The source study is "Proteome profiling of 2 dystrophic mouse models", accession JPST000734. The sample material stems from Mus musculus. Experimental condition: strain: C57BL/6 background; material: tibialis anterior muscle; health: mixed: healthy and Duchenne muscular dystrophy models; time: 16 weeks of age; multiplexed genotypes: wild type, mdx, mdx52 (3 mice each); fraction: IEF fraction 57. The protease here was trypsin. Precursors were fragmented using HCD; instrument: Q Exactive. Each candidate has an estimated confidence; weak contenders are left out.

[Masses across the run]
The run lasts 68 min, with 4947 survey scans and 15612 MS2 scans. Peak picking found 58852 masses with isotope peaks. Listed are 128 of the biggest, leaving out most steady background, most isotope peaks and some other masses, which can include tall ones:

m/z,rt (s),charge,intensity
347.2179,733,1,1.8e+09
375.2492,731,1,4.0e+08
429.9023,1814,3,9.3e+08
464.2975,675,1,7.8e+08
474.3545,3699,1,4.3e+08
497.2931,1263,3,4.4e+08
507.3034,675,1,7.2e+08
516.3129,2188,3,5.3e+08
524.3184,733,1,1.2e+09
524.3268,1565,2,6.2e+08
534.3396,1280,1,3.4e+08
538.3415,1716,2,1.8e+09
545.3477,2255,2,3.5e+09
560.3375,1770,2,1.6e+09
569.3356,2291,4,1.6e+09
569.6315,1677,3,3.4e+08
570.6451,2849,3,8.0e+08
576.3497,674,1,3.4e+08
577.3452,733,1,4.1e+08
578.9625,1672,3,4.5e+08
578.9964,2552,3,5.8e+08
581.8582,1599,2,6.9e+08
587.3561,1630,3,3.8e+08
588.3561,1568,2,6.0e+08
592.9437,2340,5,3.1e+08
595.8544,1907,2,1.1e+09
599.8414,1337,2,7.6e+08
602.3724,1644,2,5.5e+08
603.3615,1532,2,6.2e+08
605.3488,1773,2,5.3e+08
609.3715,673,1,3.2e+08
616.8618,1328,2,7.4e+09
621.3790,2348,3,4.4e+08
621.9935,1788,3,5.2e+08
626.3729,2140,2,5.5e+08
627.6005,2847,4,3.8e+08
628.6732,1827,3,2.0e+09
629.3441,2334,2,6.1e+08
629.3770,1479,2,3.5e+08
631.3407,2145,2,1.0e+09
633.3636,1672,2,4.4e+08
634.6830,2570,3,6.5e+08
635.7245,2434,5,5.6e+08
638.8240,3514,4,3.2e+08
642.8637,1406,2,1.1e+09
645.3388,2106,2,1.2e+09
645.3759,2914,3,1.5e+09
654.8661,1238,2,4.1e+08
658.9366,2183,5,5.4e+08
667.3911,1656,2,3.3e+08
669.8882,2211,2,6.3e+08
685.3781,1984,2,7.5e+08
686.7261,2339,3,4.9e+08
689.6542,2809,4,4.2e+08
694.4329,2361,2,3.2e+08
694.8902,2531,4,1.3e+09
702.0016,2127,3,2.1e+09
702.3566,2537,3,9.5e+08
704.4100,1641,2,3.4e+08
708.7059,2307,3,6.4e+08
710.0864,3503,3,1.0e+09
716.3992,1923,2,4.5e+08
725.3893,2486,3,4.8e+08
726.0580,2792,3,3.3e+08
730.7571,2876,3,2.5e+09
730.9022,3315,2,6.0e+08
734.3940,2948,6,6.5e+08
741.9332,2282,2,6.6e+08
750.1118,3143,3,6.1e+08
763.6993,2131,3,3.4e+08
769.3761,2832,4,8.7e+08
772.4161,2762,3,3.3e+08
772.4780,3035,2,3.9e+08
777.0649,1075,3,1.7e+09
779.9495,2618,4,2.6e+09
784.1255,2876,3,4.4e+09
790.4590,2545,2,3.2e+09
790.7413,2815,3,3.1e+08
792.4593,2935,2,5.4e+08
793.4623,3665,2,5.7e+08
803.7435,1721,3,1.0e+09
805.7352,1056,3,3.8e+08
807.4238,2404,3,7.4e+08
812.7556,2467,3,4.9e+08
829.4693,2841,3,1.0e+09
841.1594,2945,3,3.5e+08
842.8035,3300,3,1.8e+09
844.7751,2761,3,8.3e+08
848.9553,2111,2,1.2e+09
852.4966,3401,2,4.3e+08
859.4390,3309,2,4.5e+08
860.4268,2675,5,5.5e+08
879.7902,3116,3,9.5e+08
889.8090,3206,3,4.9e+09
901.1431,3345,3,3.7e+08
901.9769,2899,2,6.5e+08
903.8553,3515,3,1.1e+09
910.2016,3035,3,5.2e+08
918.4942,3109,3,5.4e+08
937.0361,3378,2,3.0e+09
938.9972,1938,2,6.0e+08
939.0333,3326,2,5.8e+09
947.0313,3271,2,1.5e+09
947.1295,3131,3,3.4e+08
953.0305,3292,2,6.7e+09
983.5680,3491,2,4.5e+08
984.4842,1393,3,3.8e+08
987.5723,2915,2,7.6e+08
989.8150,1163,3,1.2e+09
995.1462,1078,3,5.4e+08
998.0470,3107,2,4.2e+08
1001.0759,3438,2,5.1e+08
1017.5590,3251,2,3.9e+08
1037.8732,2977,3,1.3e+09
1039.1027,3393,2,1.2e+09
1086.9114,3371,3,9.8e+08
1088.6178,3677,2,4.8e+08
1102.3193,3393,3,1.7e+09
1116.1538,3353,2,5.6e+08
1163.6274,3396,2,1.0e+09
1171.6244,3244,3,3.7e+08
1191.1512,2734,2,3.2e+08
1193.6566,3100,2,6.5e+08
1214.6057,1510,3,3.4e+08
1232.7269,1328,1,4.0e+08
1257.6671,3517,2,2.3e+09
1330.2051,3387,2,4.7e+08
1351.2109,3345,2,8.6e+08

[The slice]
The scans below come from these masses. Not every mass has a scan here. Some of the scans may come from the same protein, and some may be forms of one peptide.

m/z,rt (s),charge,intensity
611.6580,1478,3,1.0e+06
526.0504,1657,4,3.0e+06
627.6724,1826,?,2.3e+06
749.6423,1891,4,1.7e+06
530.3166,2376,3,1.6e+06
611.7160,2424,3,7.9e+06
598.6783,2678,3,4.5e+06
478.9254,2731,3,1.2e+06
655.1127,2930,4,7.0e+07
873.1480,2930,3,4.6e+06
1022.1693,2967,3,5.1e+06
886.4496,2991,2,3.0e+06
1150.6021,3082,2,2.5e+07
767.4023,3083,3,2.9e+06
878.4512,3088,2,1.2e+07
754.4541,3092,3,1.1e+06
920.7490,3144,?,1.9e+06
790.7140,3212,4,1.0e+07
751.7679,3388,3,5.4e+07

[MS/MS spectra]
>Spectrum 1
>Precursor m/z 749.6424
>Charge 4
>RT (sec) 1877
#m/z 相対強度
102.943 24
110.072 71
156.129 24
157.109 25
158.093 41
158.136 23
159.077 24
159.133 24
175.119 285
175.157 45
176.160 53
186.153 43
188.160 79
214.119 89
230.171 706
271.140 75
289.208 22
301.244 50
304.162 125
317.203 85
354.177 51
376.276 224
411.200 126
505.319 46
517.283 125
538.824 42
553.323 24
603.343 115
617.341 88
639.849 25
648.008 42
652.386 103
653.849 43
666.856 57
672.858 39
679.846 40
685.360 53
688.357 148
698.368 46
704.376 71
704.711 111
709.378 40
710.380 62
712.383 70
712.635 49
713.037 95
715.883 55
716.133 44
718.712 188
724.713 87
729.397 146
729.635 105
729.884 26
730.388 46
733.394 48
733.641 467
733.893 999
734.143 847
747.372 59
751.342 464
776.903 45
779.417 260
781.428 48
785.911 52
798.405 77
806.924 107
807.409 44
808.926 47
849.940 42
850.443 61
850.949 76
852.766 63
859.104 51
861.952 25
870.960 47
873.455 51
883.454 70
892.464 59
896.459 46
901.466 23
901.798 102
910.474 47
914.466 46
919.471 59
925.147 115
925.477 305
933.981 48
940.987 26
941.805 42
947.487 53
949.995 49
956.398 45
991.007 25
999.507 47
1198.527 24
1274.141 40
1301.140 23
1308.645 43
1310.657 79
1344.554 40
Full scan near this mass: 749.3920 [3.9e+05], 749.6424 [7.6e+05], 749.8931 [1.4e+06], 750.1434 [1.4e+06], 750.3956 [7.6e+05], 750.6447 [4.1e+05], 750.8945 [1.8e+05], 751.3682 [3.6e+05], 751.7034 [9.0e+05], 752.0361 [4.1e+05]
Assignments: 376.28 -> y1+ +K(tmt), 505.32 -> y2+ +E, 652.39 -> y3+ +F, 781.43 -> y4+ +E, 910.47 -> y5+ +E, 715.88 -> y7++ +M(diox)K(tmt), 317.20 -> b1+ +(tmt)-S, 517.28 -> b3+ +AE, 747.37 -> b5+ +TE, 617.34 -> b7++ +K(tmt)E, 892.46 -> y5-H2O+, 289.21 -> a1+, 733.64 -> precursor-CH4SO++++, 230.17 -> whole tag, 733.89 -> precursor-CH4SO++++ M+1, 734.14 -> precursor-CH4SO++++ M+2
Leading candidate: (tmt)-SAETEK(tmt)EM(ox)ANM(diox)K(tmt)EEFEK(tmt)
Probability correct: 40%
Other candidates: anything else, probability 60%

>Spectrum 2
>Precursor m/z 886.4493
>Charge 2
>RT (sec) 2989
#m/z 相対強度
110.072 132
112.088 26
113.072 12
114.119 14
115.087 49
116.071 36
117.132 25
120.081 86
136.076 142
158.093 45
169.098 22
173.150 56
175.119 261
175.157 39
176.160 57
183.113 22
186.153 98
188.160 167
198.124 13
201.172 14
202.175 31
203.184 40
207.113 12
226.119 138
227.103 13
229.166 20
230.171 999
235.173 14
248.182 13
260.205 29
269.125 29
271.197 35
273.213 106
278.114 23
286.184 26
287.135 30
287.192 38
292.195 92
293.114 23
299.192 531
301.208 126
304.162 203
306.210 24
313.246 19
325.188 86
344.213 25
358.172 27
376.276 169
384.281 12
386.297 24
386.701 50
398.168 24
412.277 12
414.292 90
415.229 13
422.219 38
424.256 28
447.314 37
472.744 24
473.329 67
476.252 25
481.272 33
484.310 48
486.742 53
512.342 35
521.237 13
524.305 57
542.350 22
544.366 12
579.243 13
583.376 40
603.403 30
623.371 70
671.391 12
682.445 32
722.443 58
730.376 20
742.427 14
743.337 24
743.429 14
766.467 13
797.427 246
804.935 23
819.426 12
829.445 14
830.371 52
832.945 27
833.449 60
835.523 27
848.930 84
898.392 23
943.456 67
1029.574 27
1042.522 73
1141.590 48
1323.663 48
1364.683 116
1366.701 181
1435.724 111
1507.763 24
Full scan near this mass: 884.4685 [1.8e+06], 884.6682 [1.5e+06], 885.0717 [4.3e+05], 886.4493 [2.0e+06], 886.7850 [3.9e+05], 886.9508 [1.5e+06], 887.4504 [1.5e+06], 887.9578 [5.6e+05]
Assignments: 175.12 -> y1+ +R, 304.16 -> y2+ +E, 743.34 -> y5+ +FYE, 830.37 -> y6+ +S, 943.46 -> y7+ +I, 1042.52 -> y8+ +V, 1141.59 -> y9+ +V, 730.38 -> b4+, 829.45 -> b5+ +V, 158.09 -> y1-NH3+, 287.14 -> y2-NH3+, 579.24 -> y4-NH3+, 1364.68 -> y11-H2O+, 112.09 -> Imm-R-NH3, 120.08 -> Imm-F, 136.08 -> Imm-Y, 230.17 -> whole tag
Leading candidate: (tmt)-C(cam)P(ox)QVVISFYEER
Probability correct: 75%
Other candidates: anything else, probability 25%

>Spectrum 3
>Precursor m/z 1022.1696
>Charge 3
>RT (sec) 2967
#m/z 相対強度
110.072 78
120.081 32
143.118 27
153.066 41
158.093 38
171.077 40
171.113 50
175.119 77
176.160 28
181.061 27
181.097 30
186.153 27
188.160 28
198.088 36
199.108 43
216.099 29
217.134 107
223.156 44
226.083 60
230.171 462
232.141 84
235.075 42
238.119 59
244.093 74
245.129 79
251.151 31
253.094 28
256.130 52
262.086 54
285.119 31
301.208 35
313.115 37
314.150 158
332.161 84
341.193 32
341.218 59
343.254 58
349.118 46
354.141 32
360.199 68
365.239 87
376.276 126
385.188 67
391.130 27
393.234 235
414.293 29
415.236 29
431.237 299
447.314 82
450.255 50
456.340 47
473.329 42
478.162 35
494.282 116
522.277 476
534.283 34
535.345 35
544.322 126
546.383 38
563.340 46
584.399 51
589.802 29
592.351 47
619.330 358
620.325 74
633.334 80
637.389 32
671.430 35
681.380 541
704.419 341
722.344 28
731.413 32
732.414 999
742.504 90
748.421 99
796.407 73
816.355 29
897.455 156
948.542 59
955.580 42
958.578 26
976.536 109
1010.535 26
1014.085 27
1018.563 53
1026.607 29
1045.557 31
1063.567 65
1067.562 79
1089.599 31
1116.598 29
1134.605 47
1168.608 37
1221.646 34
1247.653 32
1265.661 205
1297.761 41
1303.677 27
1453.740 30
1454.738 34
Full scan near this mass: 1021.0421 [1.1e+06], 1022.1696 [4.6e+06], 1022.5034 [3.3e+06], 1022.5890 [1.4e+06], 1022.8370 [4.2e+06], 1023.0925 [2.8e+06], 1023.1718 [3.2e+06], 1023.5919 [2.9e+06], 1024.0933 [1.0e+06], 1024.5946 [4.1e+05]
Assignments: 175.12 -> y1+ +R, 232.14 -> y2+ +G, 360.20 -> y3+ +Q, 431.24 -> y4+ +A, 544.32 -> y5+ +I, 681.38 -> y6+ +H, 341.19 -> y6++, 796.41 -> y7+ +D, 897.46 -> y8+ +T, 1010.54 -> y9+ +I, 1067.56 -> y10+ +G, 534.28 -> y10++, 1168.61 -> y11+ +T, 1265.66 -> y12+ +P, 633.33 -> y12++, 1453.74 -> y14+ +ST, 393.23 -> b1+ +(tmt)-Y, 522.28 -> b2+ +E, 619.33 -> b3+ +P, 732.41 -> b4+ +I, 976.54 -> b6+ +PF, 1063.57 -> b7+ +S, 1134.61 -> b8+ +A, 1221.65 -> b9+ +S, 158.09 -> y1-NH3+, 1247.65 -> y12-H2O+, 1045.56 -> b7-H2O+, 1116.60 -> b8-H2O+, 365.24 -> a1+, 494.28 -> a2+, 704.42 -> a4+, 948.54 -> a6+, 143.12 -> int GI-CO, 171.11 -> int GI, 181.10 -> int TP-H2O, 199.11 -> int TP, 216.10 -> int NE-CO, 217.13 -> int PF-CO, 223.16 -> int HI-CO, 226.08 -> int NE-H2O, 235.08 -> int SM(ox), 238.12 -> int PTG-H2O, 244.09 -> int NE, 245.13 -> int PF, 251.15 -> int HI, 253.09 -> int DH, 256.13 -> int PTG, 262.09 -> int M(ox)N, 314.15 -> int PFS-H2O, 332.16 -> int PFS, 349.12 -> int SM(ox)N, 354.14 -> int TDH, 391.13 -> int M(ox)NE, 478.16 -> int SM(ox)NE, 110.07 -> Imm-H, 120.08 -> Imm-F, 230.17 -> whole tag, 1454.74 -> y14+ M+1
Leading candidate: (tmt)-YEPIPFSASM(ox)NESTPTGITDHIAQGR
Probability correct: 99%

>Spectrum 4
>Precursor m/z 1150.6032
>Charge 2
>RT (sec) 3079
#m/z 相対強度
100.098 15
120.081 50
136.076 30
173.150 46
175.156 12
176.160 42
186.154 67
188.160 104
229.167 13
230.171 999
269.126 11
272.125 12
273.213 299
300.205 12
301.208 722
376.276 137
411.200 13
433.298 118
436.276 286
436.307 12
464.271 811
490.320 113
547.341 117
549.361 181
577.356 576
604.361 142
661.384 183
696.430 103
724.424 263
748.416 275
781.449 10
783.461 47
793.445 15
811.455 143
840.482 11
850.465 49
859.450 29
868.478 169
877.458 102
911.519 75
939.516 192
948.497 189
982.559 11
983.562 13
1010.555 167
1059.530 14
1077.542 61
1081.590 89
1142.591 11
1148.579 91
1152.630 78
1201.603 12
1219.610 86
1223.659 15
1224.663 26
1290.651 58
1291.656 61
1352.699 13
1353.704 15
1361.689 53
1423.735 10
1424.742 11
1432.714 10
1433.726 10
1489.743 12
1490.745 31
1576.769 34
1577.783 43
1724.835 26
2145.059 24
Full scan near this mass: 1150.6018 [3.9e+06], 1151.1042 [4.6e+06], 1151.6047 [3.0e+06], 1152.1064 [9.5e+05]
Assignments: 376.28 -> y1+ +K(tmt), 433.30 -> y2+ +G, 490.32 -> y3+ +G, 547.34 -> y4+ +G, 604.36 -> y5+ +G, 661.38 -> y6+ +G, 748.42 -> y7+ +S, 877.46 -> y8+ +E, 948.50 -> y9+ +A, 1077.54 -> y10+ +E, 1148.58 -> y11+ +A, 1219.61 -> y12+ +A, 1290.65 -> y13+ +A, 1361.69 -> y14+ +A, 1432.71 -> y15+ +A, 1489.74 -> y16+ +G, 1576.77 -> y17+ +S, 301.21 -> b1+ +(tmt)-A, 464.27 -> b2+ +Y, 577.36 -> b3+ +L, 724.42 -> b4+ +F, 811.46 -> b5+ +S, 868.48 -> b6+ +G, 939.52 -> b7+ +A, 1010.56 -> b8+ +A, 1081.59 -> b9+ +A, 1152.63 -> b10+ +A, 1223.66 -> b11+ +A, 1352.70 -> b12+ +E, 1423.74 -> b13+ +A, 859.45 -> y8-H2O+, 1059.53 -> y10-H2O+, 1201.60 -> y12-H2O+, 793.45 -> b5-H2O+, 850.47 -> b6-H2O+, 273.21 -> a1+, 436.28 -> a2+, 549.36 -> a3+, 696.43 -> a4+, 783.46 -> a5+, 840.48 -> a6+, 911.52 -> a7+, 982.56 -> a8+, 272.13 -> int AAE, 120.08 -> Imm-F, 136.08 -> Imm-Y, 230.17 -> whole tag, 983.56 -> a8+ M+1, 1291.66 -> y13+ M+1, 1353.70 -> b12+ M+1, 1424.74 -> b13+ M+1, 1433.73 -> y15+ M+1, 1577.78 -> y17+ M+1
Leading candidate: (tmt)-AYLFSGAAAAAEAESGGGGGK(tmt)
Probability correct: 99%

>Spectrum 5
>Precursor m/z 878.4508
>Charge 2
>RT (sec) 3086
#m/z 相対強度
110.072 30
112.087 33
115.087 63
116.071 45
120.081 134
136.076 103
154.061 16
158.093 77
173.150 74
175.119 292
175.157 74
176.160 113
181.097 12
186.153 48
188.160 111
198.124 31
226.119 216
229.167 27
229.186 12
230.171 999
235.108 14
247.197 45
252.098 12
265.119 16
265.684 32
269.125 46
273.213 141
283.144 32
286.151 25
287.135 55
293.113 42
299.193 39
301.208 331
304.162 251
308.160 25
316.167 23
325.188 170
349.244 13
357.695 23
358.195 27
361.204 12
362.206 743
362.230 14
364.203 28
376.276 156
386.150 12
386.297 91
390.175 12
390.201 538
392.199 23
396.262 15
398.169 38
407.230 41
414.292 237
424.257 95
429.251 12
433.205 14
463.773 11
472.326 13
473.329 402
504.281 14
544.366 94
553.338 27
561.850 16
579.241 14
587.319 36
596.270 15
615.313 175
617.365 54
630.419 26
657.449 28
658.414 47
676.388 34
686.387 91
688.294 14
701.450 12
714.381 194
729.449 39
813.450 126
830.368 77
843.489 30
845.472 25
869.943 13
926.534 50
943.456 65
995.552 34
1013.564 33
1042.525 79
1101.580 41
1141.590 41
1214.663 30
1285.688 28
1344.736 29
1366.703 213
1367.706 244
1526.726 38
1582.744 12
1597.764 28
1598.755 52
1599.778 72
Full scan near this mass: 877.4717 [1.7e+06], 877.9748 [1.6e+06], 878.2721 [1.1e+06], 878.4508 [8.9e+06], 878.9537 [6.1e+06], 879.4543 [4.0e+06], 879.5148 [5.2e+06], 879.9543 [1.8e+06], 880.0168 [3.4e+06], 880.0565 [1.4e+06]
Assignments: 175.12 -> y1+ +R, 304.16 -> y2+ +E, 433.21 -> y3+ +E, 596.27 -> y4+ +Y, 830.37 -> y6+ +SF, 943.46 -> y7+ +I, 1042.53 -> y8+ +V, 1141.59 -> y9+ +V, 1366.70 -> y11+ +PQ, 390.20 -> b1+ +(tmt)-C(cam), 615.31 -> b3+ +PQ, 714.38 -> b4+ +V, 813.45 -> b5+ +V, 926.53 -> b6+ +I, 1013.56 -> b7+ +S, 158.09 -> y1-NH3+, 286.15 -> y2-H2O+, 287.14 -> y2-NH3+, 579.24 -> y4-NH3+, 995.55 -> b7-H2O+, 362.21 -> a1+, 587.32 -> a3+, 686.39 -> a4+, 869.94 -> precursor-NH3++, 325.19 -> int PQV, 398.17 -> int SFY, 424.26 -> int PQVV, 112.09 -> Imm-R-NH3, 120.08 -> Imm-F, 136.08 -> Imm-Y, 230.17 -> whole tag, 1367.71 -> y11+ M+1
Leading candidate: (tmt)-C(cam)PQVVISFYEER
Probability correct: 99%

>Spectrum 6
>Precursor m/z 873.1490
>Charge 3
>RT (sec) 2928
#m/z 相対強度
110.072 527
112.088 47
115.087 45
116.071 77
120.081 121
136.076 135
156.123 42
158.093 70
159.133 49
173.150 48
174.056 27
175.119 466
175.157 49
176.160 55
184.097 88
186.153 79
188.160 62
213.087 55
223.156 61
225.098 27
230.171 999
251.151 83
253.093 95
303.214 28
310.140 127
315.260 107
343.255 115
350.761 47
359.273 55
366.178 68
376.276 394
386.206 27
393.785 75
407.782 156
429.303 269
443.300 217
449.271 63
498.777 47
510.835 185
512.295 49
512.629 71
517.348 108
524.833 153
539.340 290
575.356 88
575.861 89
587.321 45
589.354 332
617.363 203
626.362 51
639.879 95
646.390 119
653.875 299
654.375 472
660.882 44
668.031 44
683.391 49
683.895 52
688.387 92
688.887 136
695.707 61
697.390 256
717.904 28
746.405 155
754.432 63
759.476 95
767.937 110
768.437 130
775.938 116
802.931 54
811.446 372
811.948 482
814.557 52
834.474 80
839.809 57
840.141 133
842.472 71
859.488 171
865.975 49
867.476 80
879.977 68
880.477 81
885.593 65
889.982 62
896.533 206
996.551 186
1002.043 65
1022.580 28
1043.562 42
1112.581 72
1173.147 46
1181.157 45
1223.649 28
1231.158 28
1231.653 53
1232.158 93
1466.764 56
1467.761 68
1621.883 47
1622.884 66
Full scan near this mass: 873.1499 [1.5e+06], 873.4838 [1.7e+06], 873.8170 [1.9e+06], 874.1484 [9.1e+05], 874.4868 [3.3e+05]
Assignments: 175.12 -> y1+ +R, 617.36 -> y4+ +TLK(succ), 746.41 -> y5+ +E, 859.49 -> y6+ +L, 996.55 -> y7+ +H, 498.78 -> y7++, 343.26 -> b1+ +(tmt)-I, 350.76 -> b2++ +K(tmt), 814.56 -> b3+ +N, 407.78 -> b3++, 885.59 -> b4+ +A, 443.30 -> b4++, 524.83 -> b5++ +Y, 589.35 -> b6++ +E, 653.88 -> b7++ +E, 697.39 -> b8++ +S, 1621.88 -> b10+ +LD, 811.45 -> b10++, 879.98 -> b11++ +H, 158.09 -> y1-NH3+, 386.21 -> y2-NH3+, 688.39 -> b8-H2O++, 802.93 -> b10-NH3++, 315.26 -> a1+, 867.48 -> precursor-NH3+++, 366.18 -> int LDH, 110.07 -> Imm-H, 112.09 -> Imm-R-NH3, 136.08 -> Imm-Y, 230.17 -> whole tag, 654.38 -> b7++ M+1, 688.89 -> b8-H2O++ M+1, 811.95 -> b10++ M+1, 880.48 -> b11++ M+1, 1622.88 -> b10+ M+1
Leading candidate: (tmt)-IK(tmt)NAYEESLDHLETLK(succ)R
Probability correct: 85%
Other candidates: anything else, probability 15%

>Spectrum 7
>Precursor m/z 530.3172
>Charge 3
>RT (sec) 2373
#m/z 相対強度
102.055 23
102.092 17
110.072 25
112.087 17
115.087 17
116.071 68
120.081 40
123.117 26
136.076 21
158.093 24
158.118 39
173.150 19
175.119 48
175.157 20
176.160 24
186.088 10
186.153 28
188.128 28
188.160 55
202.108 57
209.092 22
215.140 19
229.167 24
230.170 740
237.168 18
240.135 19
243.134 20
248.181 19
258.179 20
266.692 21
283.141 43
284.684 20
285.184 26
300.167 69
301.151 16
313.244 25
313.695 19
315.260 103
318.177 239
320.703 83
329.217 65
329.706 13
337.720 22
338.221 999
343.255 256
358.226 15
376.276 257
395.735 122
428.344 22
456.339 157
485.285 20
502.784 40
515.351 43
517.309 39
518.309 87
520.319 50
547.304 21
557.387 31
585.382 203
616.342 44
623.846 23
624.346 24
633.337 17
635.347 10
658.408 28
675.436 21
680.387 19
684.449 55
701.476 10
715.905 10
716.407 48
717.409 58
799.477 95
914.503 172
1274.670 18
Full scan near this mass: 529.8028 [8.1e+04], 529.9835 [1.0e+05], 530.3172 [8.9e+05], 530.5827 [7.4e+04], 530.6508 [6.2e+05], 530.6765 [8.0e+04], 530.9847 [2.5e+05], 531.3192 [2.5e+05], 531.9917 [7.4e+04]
Assignments: 376.28 -> y1+ +K(tmt), 266.69 -> y2++ +R, 675.44 -> y3+ +E(me), 338.22 -> y3++, 395.74 -> y4++ +D, 502.78 -> y6++ +VD, 623.85 -> y8++ +IE, 343.26 -> b1+ +(tmt)-L, 456.34 -> b2+ +I, 585.38 -> b3+ +E, 684.45 -> b4+ +V, 799.48 -> b5+ +D, 914.50 -> b6+ +D, 515.35 -> y2-NH3+, 258.18 -> y2-NH3++, 658.41 -> y3-NH3+, 329.22 -> y3-H2O++, 329.71 -> y3-NH3++, 315.26 -> a1+, 428.34 -> a2+, 557.39 -> a3+, 215.14 -> int IE-CO, 243.13 -> int IE, 300.17 -> int E(me)R, 102.06 -> Imm-E, 112.09 -> Imm-R-NH3, 230.17 -> whole tag, 624.35 -> y8++ M+1
Leading candidate: (tmt)-LIEVDDE(me)RK(tmt)
Probability correct: 90%

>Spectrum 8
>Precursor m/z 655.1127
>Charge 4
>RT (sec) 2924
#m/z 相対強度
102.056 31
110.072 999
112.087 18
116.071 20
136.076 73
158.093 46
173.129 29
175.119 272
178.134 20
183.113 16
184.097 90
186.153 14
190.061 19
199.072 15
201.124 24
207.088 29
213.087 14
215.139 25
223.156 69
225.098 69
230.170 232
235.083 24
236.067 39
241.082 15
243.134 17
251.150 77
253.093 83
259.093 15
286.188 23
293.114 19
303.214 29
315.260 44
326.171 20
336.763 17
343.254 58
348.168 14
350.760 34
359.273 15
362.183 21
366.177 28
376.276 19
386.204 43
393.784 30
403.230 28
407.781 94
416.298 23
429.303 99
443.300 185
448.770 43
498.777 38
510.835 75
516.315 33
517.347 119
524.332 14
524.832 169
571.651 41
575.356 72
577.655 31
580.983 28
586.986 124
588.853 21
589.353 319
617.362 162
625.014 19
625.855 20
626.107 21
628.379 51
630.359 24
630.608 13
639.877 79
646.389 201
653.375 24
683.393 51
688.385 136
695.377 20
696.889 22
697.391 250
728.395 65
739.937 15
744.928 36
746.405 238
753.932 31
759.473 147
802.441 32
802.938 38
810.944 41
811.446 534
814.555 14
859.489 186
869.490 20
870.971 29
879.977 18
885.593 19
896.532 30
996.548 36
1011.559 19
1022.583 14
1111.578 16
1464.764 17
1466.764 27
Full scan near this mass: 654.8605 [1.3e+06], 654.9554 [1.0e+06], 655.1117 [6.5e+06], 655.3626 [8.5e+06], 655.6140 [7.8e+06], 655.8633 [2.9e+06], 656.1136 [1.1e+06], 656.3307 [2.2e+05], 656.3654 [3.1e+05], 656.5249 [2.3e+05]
Same neutral mass as scan 6, in a different charge state and at about the same time. Shared peaks include scan 6's b10++, b11++, y1+, y4+, y5+, y6+, y7+ and y7++.
Assignments: 175.12 -> y1+ +R, 403.23 -> y2+ +K(succ), 516.32 -> y3+ +L, 617.36 -> y4+ +T, 746.41 -> y5+ +E, 859.49 -> y6+ +L, 996.55 -> y7+ +H, 498.78 -> y7++, 1111.58 -> y8+ +D, 343.25 -> b1+ +(tmt)-I, 350.76 -> b2++ +K(tmt), 814.56 -> b3+ +N, 407.78 -> b3++, 885.59 -> b4+ +A, 443.30 -> b4++, 524.83 -> b5++ +Y, 589.35 -> b6++ +E, 697.39 -> b8++ +ES, 753.93 -> b9++ +L, 811.45 -> b10++ +D, 879.98 -> b11++ +H, 586.99 -> b11+++, 158.09 -> y1-NH3+, 386.20 -> y2-NH3+, 728.40 -> y5-H2O+, 688.39 -> b8-H2O++, 744.93 -> b9-H2O++, 802.44 -> b10-H2O++, 802.94 -> b10-NH3++, 870.97 -> b11-H2O++, 315.26 -> a1+, 173.13 -> int SL-CO, 183.11 -> int SL-H2O, 201.12 -> int SL, 215.14 -> int TL, 223.16 -> int HL-CO, 225.10 -> int DH-CO, 241.08 -> int EE-H2O, 243.13 -> int LE, 251.15 -> int HL, 253.09 -> int DH, 259.09 -> int EE, 293.11 -> int YE, 366.18 -> int LDH, 102.06 -> Imm-E, 110.07 -> Imm-H, 112.09 -> Imm-R-NH3, 136.08 -> Imm-Y, 230.17 -> whole tag
Leading candidate: (tmt)-IK(tmt)NAYEESLDHLETLK(succ)R
Probability correct: 90%

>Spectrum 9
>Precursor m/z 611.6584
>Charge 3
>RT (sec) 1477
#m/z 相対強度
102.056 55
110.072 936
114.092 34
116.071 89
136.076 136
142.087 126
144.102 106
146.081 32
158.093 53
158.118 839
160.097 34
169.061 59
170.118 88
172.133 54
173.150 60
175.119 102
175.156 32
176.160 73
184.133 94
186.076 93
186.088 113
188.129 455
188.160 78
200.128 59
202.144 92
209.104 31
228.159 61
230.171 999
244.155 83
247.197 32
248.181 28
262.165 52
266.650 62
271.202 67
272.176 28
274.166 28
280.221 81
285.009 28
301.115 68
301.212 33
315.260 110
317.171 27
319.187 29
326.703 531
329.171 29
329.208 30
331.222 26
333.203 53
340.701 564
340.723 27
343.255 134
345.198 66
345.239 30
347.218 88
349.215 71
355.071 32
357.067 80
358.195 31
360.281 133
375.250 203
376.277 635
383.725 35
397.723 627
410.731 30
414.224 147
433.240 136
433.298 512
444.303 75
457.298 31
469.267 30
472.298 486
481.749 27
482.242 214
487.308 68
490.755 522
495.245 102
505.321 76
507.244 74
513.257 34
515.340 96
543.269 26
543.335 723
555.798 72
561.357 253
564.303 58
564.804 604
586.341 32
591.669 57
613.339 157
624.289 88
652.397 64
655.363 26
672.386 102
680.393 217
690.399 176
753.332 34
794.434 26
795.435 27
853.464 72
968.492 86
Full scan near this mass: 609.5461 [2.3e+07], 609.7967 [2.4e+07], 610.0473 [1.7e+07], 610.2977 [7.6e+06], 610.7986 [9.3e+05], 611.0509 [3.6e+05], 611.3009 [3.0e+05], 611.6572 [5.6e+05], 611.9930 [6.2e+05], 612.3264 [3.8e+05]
Assignments: 376.28 -> y1+ +K(tmt), 433.30 -> y2+ +G, 561.36 -> y3+ +Q, 690.40 -> y4+ +E, 853.46 -> y5+ +Y, 968.49 -> y6+ +D, 343.26 -> b1+ +(tmt)-I, 472.30 -> b2+ +E, 543.34 -> b3+ +A, 680.39 -> b4+ +H, 340.70 -> b4++, 794.43 -> b5+ +N, 397.72 -> b5++, 433.24 -> b6++ +A, 490.76 -> b7++ +D, 672.39 -> y4-H2O+, 481.75 -> b7-H2O++, 482.24 -> b7-NH3++, 315.26 -> a1+, 444.30 -> a2+, 515.34 -> a3+, 652.40 -> a4+, 158.09 -> int NA-CO, 186.09 -> int NA, 209.10 -> int AH, 301.12 -> int NAD, 102.06 -> Imm-E, 110.07 -> Imm-H, 136.08 -> Imm-Y, 230.17 -> whole tag
Leading candidate: (tmt)-IEAHNADYEQGK(tmt)
Probability correct: 99%

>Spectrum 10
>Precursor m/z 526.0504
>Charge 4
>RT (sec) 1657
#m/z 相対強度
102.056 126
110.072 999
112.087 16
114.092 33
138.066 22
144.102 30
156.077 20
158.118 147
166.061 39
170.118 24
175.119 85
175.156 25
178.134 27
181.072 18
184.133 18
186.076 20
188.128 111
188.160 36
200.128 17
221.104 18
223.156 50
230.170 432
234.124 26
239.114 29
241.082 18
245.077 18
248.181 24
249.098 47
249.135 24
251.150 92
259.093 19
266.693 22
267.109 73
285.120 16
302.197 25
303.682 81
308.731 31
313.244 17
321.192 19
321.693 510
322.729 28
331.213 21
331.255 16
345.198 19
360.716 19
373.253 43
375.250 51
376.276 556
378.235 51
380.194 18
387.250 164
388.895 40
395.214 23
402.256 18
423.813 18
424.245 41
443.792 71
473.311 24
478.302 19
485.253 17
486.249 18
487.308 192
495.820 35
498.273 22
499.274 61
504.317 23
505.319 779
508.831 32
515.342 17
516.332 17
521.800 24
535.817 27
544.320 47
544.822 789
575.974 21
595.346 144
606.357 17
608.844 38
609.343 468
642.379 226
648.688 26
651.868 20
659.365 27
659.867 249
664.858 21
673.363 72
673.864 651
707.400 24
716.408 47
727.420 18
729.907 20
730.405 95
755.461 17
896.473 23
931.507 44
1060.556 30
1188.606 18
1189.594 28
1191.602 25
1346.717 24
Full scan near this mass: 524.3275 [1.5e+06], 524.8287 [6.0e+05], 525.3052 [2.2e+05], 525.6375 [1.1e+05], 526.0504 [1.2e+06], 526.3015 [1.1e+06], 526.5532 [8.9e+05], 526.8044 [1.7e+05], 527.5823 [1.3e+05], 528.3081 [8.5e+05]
Assignments: 376.28 -> y1+ +K(tmt), 505.32 -> y2+ +E, 642.38 -> y3+ +H, 321.69 -> y3++, 755.46 -> y4+ +L, 378.24 -> y4++, 322.73 -> b2++ +(tmt)-GK(tmt), 387.25 -> b3++ +E, 443.79 -> b4++ +L, 487.31 -> b5++ +S, 544.82 -> b6++ +D, 609.34 -> b7++ +E, 1346.72 -> b8+ +E, 673.86 -> b8++, 730.41 -> b9++ +L, 575.97 -> b11+++ +HE, 498.27 -> y6-H2O++, 478.30 -> b5-H2O++, 535.82 -> b6-H2O++, 223.16 -> int LH-CO, 239.11 -> int HE-CO, 241.08 -> int EE-H2O, 245.08 -> int DE, 249.10 -> int HE-H2O, 251.15 -> int LH, 259.09 -> int EE, 267.11 -> int HE, 380.19 -> int ELH, 102.06 -> Imm-E, 110.07 -> Imm-H, 230.17 -> whole tag
Leading candidate: (tmt)-GK(tmt)ELSDEELHEK(tmt)
Probability correct: 99%

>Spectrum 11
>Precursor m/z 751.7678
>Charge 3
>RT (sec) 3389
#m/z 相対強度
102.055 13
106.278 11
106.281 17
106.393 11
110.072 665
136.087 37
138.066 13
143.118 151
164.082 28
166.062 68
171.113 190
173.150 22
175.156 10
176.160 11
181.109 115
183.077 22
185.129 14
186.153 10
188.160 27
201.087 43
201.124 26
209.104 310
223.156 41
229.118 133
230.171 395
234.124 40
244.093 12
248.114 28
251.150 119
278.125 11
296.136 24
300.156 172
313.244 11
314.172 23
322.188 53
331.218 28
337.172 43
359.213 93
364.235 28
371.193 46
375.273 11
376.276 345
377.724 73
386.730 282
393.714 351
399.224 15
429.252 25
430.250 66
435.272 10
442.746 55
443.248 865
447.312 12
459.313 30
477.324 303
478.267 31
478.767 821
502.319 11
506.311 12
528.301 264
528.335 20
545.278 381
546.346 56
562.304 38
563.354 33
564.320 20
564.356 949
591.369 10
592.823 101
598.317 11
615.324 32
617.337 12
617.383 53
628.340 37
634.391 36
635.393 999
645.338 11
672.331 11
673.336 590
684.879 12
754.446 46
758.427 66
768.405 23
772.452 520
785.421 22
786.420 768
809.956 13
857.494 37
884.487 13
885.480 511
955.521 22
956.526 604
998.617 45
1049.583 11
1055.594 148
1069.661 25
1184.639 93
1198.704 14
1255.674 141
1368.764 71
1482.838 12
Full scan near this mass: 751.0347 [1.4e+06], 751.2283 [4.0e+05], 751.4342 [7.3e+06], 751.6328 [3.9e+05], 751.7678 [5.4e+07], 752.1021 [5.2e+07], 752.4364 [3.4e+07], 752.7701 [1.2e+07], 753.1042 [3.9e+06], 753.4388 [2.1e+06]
Assignments: 376.28 -> y1+ +K(tmt), 477.32 -> y2+ +T, 564.36 -> y3+ +S, 635.39 -> y4+ +A, 772.45 -> y5+ +H, 386.73 -> y5++, 998.62 -> y7+ +LI, 1069.66 -> y8+ +A, 1198.70 -> y9+ +E, 359.21 -> b1+ +(tmt)-E, 430.25 -> b2+ +A, 545.28 -> b3+ +D, 673.34 -> b4+ +Q, 786.42 -> b5+ +L, 885.48 -> b6+ +V, 956.53 -> b7+ +A, 1055.59 -> b8+ +V, 1184.64 -> b9+ +E, 1255.67 -> b10+ +A, 1368.76 -> b11+ +L, 809.96 -> b13++ +IH, 459.31 -> y2-H2O+, 546.35 -> y3-H2O+, 617.38 -> y4-H2O+, 754.45 -> y5-H2O+, 377.72 -> y5-H2O++, 768.41 -> b5-H2O+, 331.22 -> a1+, 645.34 -> a4+, 758.43 -> a5+, 857.49 -> a6+, 143.12 -> int VA-CO, 171.11 -> int VA, 181.11 -> int HA-CO, 183.08 -> int EA-H2O, 185.13 -> int AL, 201.09 -> int EA, 201.12 -> int VE-CO, 209.10 -> int HA, 223.16 -> int IH-CO, 229.12 -> int VE, 244.09 -> int DQ, 251.15 -> int IH, 278.13 -> int HAS-H2O, 296.14 -> int HAS, 300.16 -> int AVE, 314.17 -> int EAL, 322.19 -> int IHA, 364.24 -> int LIH, 371.19 -> int AVEA, 399.22 -> int VAVE, 435.27 -> int ALIH, 102.06 -> Imm-E, 110.07 -> Imm-H, 230.17 -> whole tag
Leading candidate: (tmt)-EADQLVAVEALIHASTK(tmt)
Probability correct: 99%

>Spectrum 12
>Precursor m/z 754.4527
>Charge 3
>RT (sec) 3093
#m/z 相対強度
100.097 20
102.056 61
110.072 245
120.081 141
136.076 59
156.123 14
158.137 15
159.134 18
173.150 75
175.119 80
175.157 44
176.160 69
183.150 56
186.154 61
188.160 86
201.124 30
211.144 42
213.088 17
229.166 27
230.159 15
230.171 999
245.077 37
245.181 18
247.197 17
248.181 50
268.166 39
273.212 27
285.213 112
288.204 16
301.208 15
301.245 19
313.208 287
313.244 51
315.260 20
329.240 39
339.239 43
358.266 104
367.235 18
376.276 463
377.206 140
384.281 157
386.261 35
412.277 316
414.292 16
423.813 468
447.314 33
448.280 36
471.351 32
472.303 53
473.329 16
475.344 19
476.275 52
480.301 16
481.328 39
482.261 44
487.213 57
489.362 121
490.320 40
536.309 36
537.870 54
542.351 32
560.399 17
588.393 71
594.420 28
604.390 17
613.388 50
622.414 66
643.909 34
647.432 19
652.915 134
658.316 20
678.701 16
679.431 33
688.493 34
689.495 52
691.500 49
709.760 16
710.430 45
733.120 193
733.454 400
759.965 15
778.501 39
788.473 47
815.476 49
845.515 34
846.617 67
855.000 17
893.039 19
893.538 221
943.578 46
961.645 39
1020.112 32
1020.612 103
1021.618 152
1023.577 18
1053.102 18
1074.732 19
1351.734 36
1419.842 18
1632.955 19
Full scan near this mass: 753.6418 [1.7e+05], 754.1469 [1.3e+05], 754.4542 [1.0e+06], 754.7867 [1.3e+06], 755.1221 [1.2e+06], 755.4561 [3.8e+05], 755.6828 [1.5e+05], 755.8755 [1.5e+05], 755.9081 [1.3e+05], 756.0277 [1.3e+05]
Assignments: 376.28 -> y1+ +K(tmt), 489.36 -> y2+ +L, 245.18 -> y2++, 846.62 -> y3+ +K(tmt), 423.81 -> y3++, 961.65 -> y4+ +D, 481.33 -> y4++, 1074.73 -> y5+ +I, 537.87 -> y5++, 588.39 -> y6++ +T, 652.92 -> y7++ +E, 1419.84 -> y8+ +D, 710.43 -> y8++, 759.97 -> y9++ +V, 788.47 -> y10++ +G, 893.54 -> y12++ +PL, 377.21 -> b1+ +(tmt)-M(ox), 476.28 -> b2+ +V, 358.27 -> y1-H2O+, 471.35 -> y2-H2O+, 643.91 -> y7-H2O++, 412.28 -> b2-CH4SO+, 622.41 -> b4-CH4SO+, 679.43 -> b5-CH4SO+, 778.50 -> b6-CH4SO+, 1351.73 -> b11-CH4SO+, 448.28 -> a2+, 733.12 -> precursor-CH4SO+++, 268.17 -> int PLG, 367.24 -> int VPLG, 482.26 -> int PLGVD, 102.06 -> Imm-E, 230.17 -> whole tag, 733.45 -> precursor-CH4SO+++ M+1
Leading candidate: (tmt)-M(ox)VPLGVDETIDK(tmt)LK(tmt)
Probability correct: 99%

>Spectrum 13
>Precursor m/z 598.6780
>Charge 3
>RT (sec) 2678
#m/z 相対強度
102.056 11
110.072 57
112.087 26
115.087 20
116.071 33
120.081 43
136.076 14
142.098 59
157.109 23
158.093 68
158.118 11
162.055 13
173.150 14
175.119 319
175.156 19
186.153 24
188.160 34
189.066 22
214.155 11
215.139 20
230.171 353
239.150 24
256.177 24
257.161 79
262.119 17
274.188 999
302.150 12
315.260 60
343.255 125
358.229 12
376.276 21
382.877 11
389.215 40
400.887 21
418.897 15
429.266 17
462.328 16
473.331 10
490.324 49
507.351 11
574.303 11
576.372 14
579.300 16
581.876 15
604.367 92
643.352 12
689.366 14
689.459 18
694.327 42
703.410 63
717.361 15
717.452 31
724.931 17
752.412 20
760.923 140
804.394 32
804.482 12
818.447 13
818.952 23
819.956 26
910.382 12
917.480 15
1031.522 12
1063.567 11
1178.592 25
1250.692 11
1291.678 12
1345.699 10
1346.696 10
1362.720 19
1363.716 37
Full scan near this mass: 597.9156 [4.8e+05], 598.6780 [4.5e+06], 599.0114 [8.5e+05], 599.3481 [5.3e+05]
Assignments: 175.12 -> y1+ +R, 274.19 -> y2+ +V, 389.22 -> y3+ +D, 343.26 -> b1+ +(tmt)-L, 490.32 -> b2+ +F, 604.37 -> b3+ +N, 717.45 -> b4+ +L, 804.48 -> b5+ +S, 703.41 -> b8++ +K(tmt)ED, 760.92 -> b9++ +D, 157.11 -> y1-H2O+, 158.09 -> y1-NH3+, 256.18 -> y2-H2O+, 257.16 -> y2-NH3+, 752.41 -> b9-NH3++, 315.26 -> a1+, 462.33 -> a2+, 576.37 -> a3+, 689.46 -> a4+, 262.12 -> int FN, 689.37 -> int SK(tmt)ED, 717.36 -> int K(tmt)EDD, 102.06 -> Imm-E, 112.09 -> Imm-R-NH3, 120.08 -> Imm-F, 230.17 -> whole tag
Leading candidate: (tmt)-LFNLSK(tmt)EDDVR
Probability correct: 99%

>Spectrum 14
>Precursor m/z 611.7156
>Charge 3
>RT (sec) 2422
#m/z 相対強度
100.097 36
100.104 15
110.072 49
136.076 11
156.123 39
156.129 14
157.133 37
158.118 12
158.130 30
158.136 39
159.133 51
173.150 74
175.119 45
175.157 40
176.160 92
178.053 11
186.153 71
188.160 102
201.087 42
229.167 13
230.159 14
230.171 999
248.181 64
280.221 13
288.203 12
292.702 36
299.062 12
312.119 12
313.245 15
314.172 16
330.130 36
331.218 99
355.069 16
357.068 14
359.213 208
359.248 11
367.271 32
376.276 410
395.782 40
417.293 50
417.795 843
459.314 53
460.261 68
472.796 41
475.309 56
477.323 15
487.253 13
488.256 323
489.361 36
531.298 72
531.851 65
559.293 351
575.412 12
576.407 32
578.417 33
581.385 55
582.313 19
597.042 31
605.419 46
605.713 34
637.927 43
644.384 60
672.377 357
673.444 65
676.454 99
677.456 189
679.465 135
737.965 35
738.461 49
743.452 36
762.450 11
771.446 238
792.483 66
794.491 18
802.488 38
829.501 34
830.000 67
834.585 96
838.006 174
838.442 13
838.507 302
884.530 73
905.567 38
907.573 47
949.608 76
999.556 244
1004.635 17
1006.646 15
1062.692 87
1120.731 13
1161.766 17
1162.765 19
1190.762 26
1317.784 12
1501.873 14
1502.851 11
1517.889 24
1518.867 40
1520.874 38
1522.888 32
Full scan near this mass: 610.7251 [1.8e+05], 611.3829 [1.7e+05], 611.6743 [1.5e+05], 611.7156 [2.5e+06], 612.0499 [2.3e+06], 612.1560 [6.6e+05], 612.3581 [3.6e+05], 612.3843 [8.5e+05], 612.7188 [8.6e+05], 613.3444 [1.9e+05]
Assignments: 376.28 -> y1+ +K(tmt), 367.27 -> y2++ +K(tmt), 834.59 -> y3+ +T, 417.80 -> y3++, 949.61 -> y4+ +D, 475.31 -> y4++, 1062.69 -> y5+ +L, 531.85 -> y5++, 1161.77 -> y6+ +V, 581.39 -> y6++, 637.93 -> y7++ +L, 673.44 -> y8++ +A, 737.97 -> y9++ +E, 359.21 -> b1+ +(tmt)-E, 488.26 -> b2+ +E, 559.29 -> b3+ +A, 672.38 -> b4+ +L, 771.45 -> b5+ +V, 884.53 -> b6+ +L, 999.56 -> b7+ +D, 359.25 -> y1-NH3+, 331.22 -> a1+, 460.26 -> a2+, 531.30 -> a3+, 644.38 -> a4+, 743.45 -> a5+, 605.71 -> precursor-H2O+++, 201.09 -> int EA, 314.17 -> int EAL, 459.31 -> int TK(tmt), 230.17 -> whole tag, 738.46 -> y9++ M+1, 1162.77 -> y6+ M+1
Leading candidate: (tmt)-EEALVLDTK(tmt)K(tmt)
Probability correct: 99%

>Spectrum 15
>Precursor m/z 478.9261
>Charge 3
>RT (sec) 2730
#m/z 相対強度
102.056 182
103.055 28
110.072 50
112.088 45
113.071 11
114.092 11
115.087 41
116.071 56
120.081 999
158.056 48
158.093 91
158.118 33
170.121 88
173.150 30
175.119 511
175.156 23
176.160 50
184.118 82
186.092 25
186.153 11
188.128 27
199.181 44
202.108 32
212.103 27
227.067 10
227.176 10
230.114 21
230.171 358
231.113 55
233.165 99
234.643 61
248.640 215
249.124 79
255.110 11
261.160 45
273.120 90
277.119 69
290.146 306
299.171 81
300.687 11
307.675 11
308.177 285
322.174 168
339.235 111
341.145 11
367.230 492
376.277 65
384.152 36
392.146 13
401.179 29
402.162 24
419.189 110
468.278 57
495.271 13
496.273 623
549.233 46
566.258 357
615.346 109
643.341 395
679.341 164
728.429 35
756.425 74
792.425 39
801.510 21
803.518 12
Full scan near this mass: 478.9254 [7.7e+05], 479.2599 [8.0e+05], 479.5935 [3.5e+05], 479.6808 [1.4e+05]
Assignments: 175.12 -> y1+ +R, 290.15 -> y2+ +D, 419.19 -> y3+ +E, 566.26 -> y4+ +F, 679.34 -> y5+ +I, 792.43 -> y6+ +L, 367.23 -> b1+ +(tmt)-H, 184.12 -> b1++, 496.27 -> b2+ +E, 248.64 -> b2++, 643.34 -> b3+ +F, 322.17 -> b3++, 756.43 -> b4+ +L, 158.09 -> y1-NH3+, 273.12 -> y2-NH3+, 401.18 -> y3-H2O+, 402.16 -> y3-NH3+, 549.23 -> y4-NH3+, 339.24 -> a1+, 468.28 -> a2+, 615.35 -> a3+, 728.43 -> a4+, 199.18 -> int LI-CO, 227.18 -> int LI, 233.17 -> int FL-CO, 249.12 -> int EF-CO, 261.16 -> int FL, 277.12 -> int EF, 392.15 -> int FED, 102.06 -> Imm-E, 110.07 -> Imm-H, 112.09 -> Imm-R-NH3, 120.08 -> Imm-F, 230.17 -> whole tag
Leading candidate: (tmt)-HEFLIFEDR
Probability correct: 99%

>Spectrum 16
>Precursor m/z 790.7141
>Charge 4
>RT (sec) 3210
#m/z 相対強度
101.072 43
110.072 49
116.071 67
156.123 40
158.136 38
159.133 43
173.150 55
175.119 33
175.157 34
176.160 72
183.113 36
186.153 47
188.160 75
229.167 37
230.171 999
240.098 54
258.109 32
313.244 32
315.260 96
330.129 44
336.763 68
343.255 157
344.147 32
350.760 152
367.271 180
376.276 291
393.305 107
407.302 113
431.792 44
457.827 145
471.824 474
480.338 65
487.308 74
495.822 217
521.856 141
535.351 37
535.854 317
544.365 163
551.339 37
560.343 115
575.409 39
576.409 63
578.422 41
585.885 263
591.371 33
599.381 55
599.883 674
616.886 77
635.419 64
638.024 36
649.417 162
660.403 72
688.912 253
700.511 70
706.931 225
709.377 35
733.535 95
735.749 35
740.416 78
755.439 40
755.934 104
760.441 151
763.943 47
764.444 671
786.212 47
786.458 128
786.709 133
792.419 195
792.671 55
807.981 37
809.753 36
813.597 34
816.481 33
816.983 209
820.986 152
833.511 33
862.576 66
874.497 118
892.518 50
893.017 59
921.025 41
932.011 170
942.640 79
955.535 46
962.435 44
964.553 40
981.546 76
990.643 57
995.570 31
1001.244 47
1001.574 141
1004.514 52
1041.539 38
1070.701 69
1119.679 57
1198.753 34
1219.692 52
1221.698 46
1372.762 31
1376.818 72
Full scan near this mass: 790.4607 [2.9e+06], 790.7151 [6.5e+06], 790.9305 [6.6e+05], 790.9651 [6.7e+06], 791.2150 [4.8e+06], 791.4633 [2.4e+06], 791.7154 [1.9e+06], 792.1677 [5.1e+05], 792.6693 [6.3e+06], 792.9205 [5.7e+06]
Assignments: 376.28 -> y1+ +K(tmt), 733.54 -> y2+ +K(tmt), 367.27 -> y2++, 862.58 -> y3+ +E, 431.79 -> y3++, 990.64 -> y4+ +Q, 495.82 -> y4++, 1119.68 -> y5+ +E, 560.34 -> y5++, 616.89 -> y6++ +L, 660.40 -> y7++ +S, 1376.82 -> y8+ +G, 688.91 -> y8++, 760.44 -> y9++ +E(me), 816.98 -> y10++ +L, 874.50 -> y11++ +D, 932.01 -> y12++ +D, 981.55 -> y13++ +V, 343.26 -> b1+ +(tmt)-I, 700.51 -> b2+ +K(tmt), 350.76 -> b2++, 813.60 -> b3+ +L, 407.30 -> b3++, 942.64 -> b4+ +E, 471.82 -> b4++, 1070.70 -> b5+ +Q, 535.85 -> b5++, 1198.75 -> b6+ +Q, 599.88 -> b6++, 649.42 -> b7++ +V, 706.93 -> b8++ +D, 764.44 -> b9++ +D, 820.99 -> b10++ +L, 892.52 -> b11++ +E(me), 921.03 -> b12++ +G, 487.31 -> y4-NH3++, 551.34 -> y5-H2O++, 807.98 -> y10-H2O++, 591.37 -> b6-NH3++, 755.44 -> b9-H2O++, 755.93 -> b9-NH3++, 955.54 -> b13-H2O++, 315.26 -> a1+, 786.21 -> precursor-H2O++++, 786.46 -> precursor-NH3++++, 240.10 -> int EQ-H2O, 258.11 -> int EQ, 330.13 -> int VDD, 344.15 -> int DDL, 101.07 -> Imm-Q, 230.17 -> whole tag, 786.71 -> precursor-NH3++++ M+1, 893.02 -> b11++ M+1
Leading candidate: (tmt)-IK(tmt)LEQQVDDLE(me)GSLEQEK(tmt)K(tmt)
Probability correct: 90%

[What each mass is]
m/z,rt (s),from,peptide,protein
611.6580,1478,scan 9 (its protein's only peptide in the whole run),(tmt)-IEAHNADYEQGK(tmt),Ctla2a (rests on one peptide)
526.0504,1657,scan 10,(tmt)-GK(tmt)ELSDEELHEK(tmt),Gvin1
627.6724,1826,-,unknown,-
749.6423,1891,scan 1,(tmt)-SAETEK(tmt)EM(ox)ANM(diox)K(tmt)EEFEK(tmt) (only a guess),"Myh1, if the peptide is right"
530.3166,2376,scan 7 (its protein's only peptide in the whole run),(tmt)-LIEVDDE(me)RK(tmt),Rps6 (rests on one peptide)
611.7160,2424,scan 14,(tmt)-EEALVLDTK(tmt)K(tmt),Unc45b
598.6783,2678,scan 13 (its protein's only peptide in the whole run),(tmt)-LFNLSK(tmt)EDDVR,Rps6 (rests on one peptide)
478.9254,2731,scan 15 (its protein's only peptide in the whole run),(tmt)-HEFLIFEDR,Umps (rests on one peptide)
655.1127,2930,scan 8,(tmt)-IK(tmt)NAYEESLDHLETLK(succ)R,Myh1
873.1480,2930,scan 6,(tmt)-IK(tmt)NAYEESLDHLETLK(succ)R,Myh1
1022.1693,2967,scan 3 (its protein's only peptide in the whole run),(tmt)-YEPIPFSASM(ox)NESTPTGITDHIAQGR,Ociad1 (rests on one peptide)
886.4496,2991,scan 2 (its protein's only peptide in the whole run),(tmt)-C(cam)P(ox)QVVISFYEER (uncertain),"Cbx1, if the peptide is right (rests on one peptide)"
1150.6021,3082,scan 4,(tmt)-AYLFSGAAAAAEAESGGGGGK(tmt),Myh1
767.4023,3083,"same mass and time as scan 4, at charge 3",(tmt)-AYLFSGAAAAAEAESGGGGGK(tmt),Myh1
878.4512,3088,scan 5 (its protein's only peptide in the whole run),(tmt)-C(cam)PQVVISFYEER,Cbx1 (rests on one peptide)
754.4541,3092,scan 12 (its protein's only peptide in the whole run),(tmt)-M(ox)VPLGVDETIDK(tmt)LK(tmt),Brd1 (rests on one peptide)
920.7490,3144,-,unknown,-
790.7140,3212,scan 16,(tmt)-IK(tmt)LEQQVDDLE(me)GSLEQEK(tmt)K(tmt),Myh1 (or a close relative)
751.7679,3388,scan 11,(tmt)-EADQLVAVEALIHASTK(tmt),Unc45b

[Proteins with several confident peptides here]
- Scans 4, 6, 8 and 16: 3 peptides of Myosin-1 (Myh1, Q5SX40). These scans cover residues 621-641, 1032-1050 and 1491-1507 of its 1942 residues. 1 of the peptides could also come from a close relative. Scan 1 may belong here too.
- Scans 7 and 13: 2 peptides of Small ribosomal subunit protein eS6 (Rps6, P62754). These scans cover residues 15-23 and 144-154 of its 249 residues.
- Scans 11 and 14: 2 peptides of Protein unc-45 homolog B (Unc45b, Q8CGY6). These scans cover residues 264-273 and 435-451 of its 931 residues.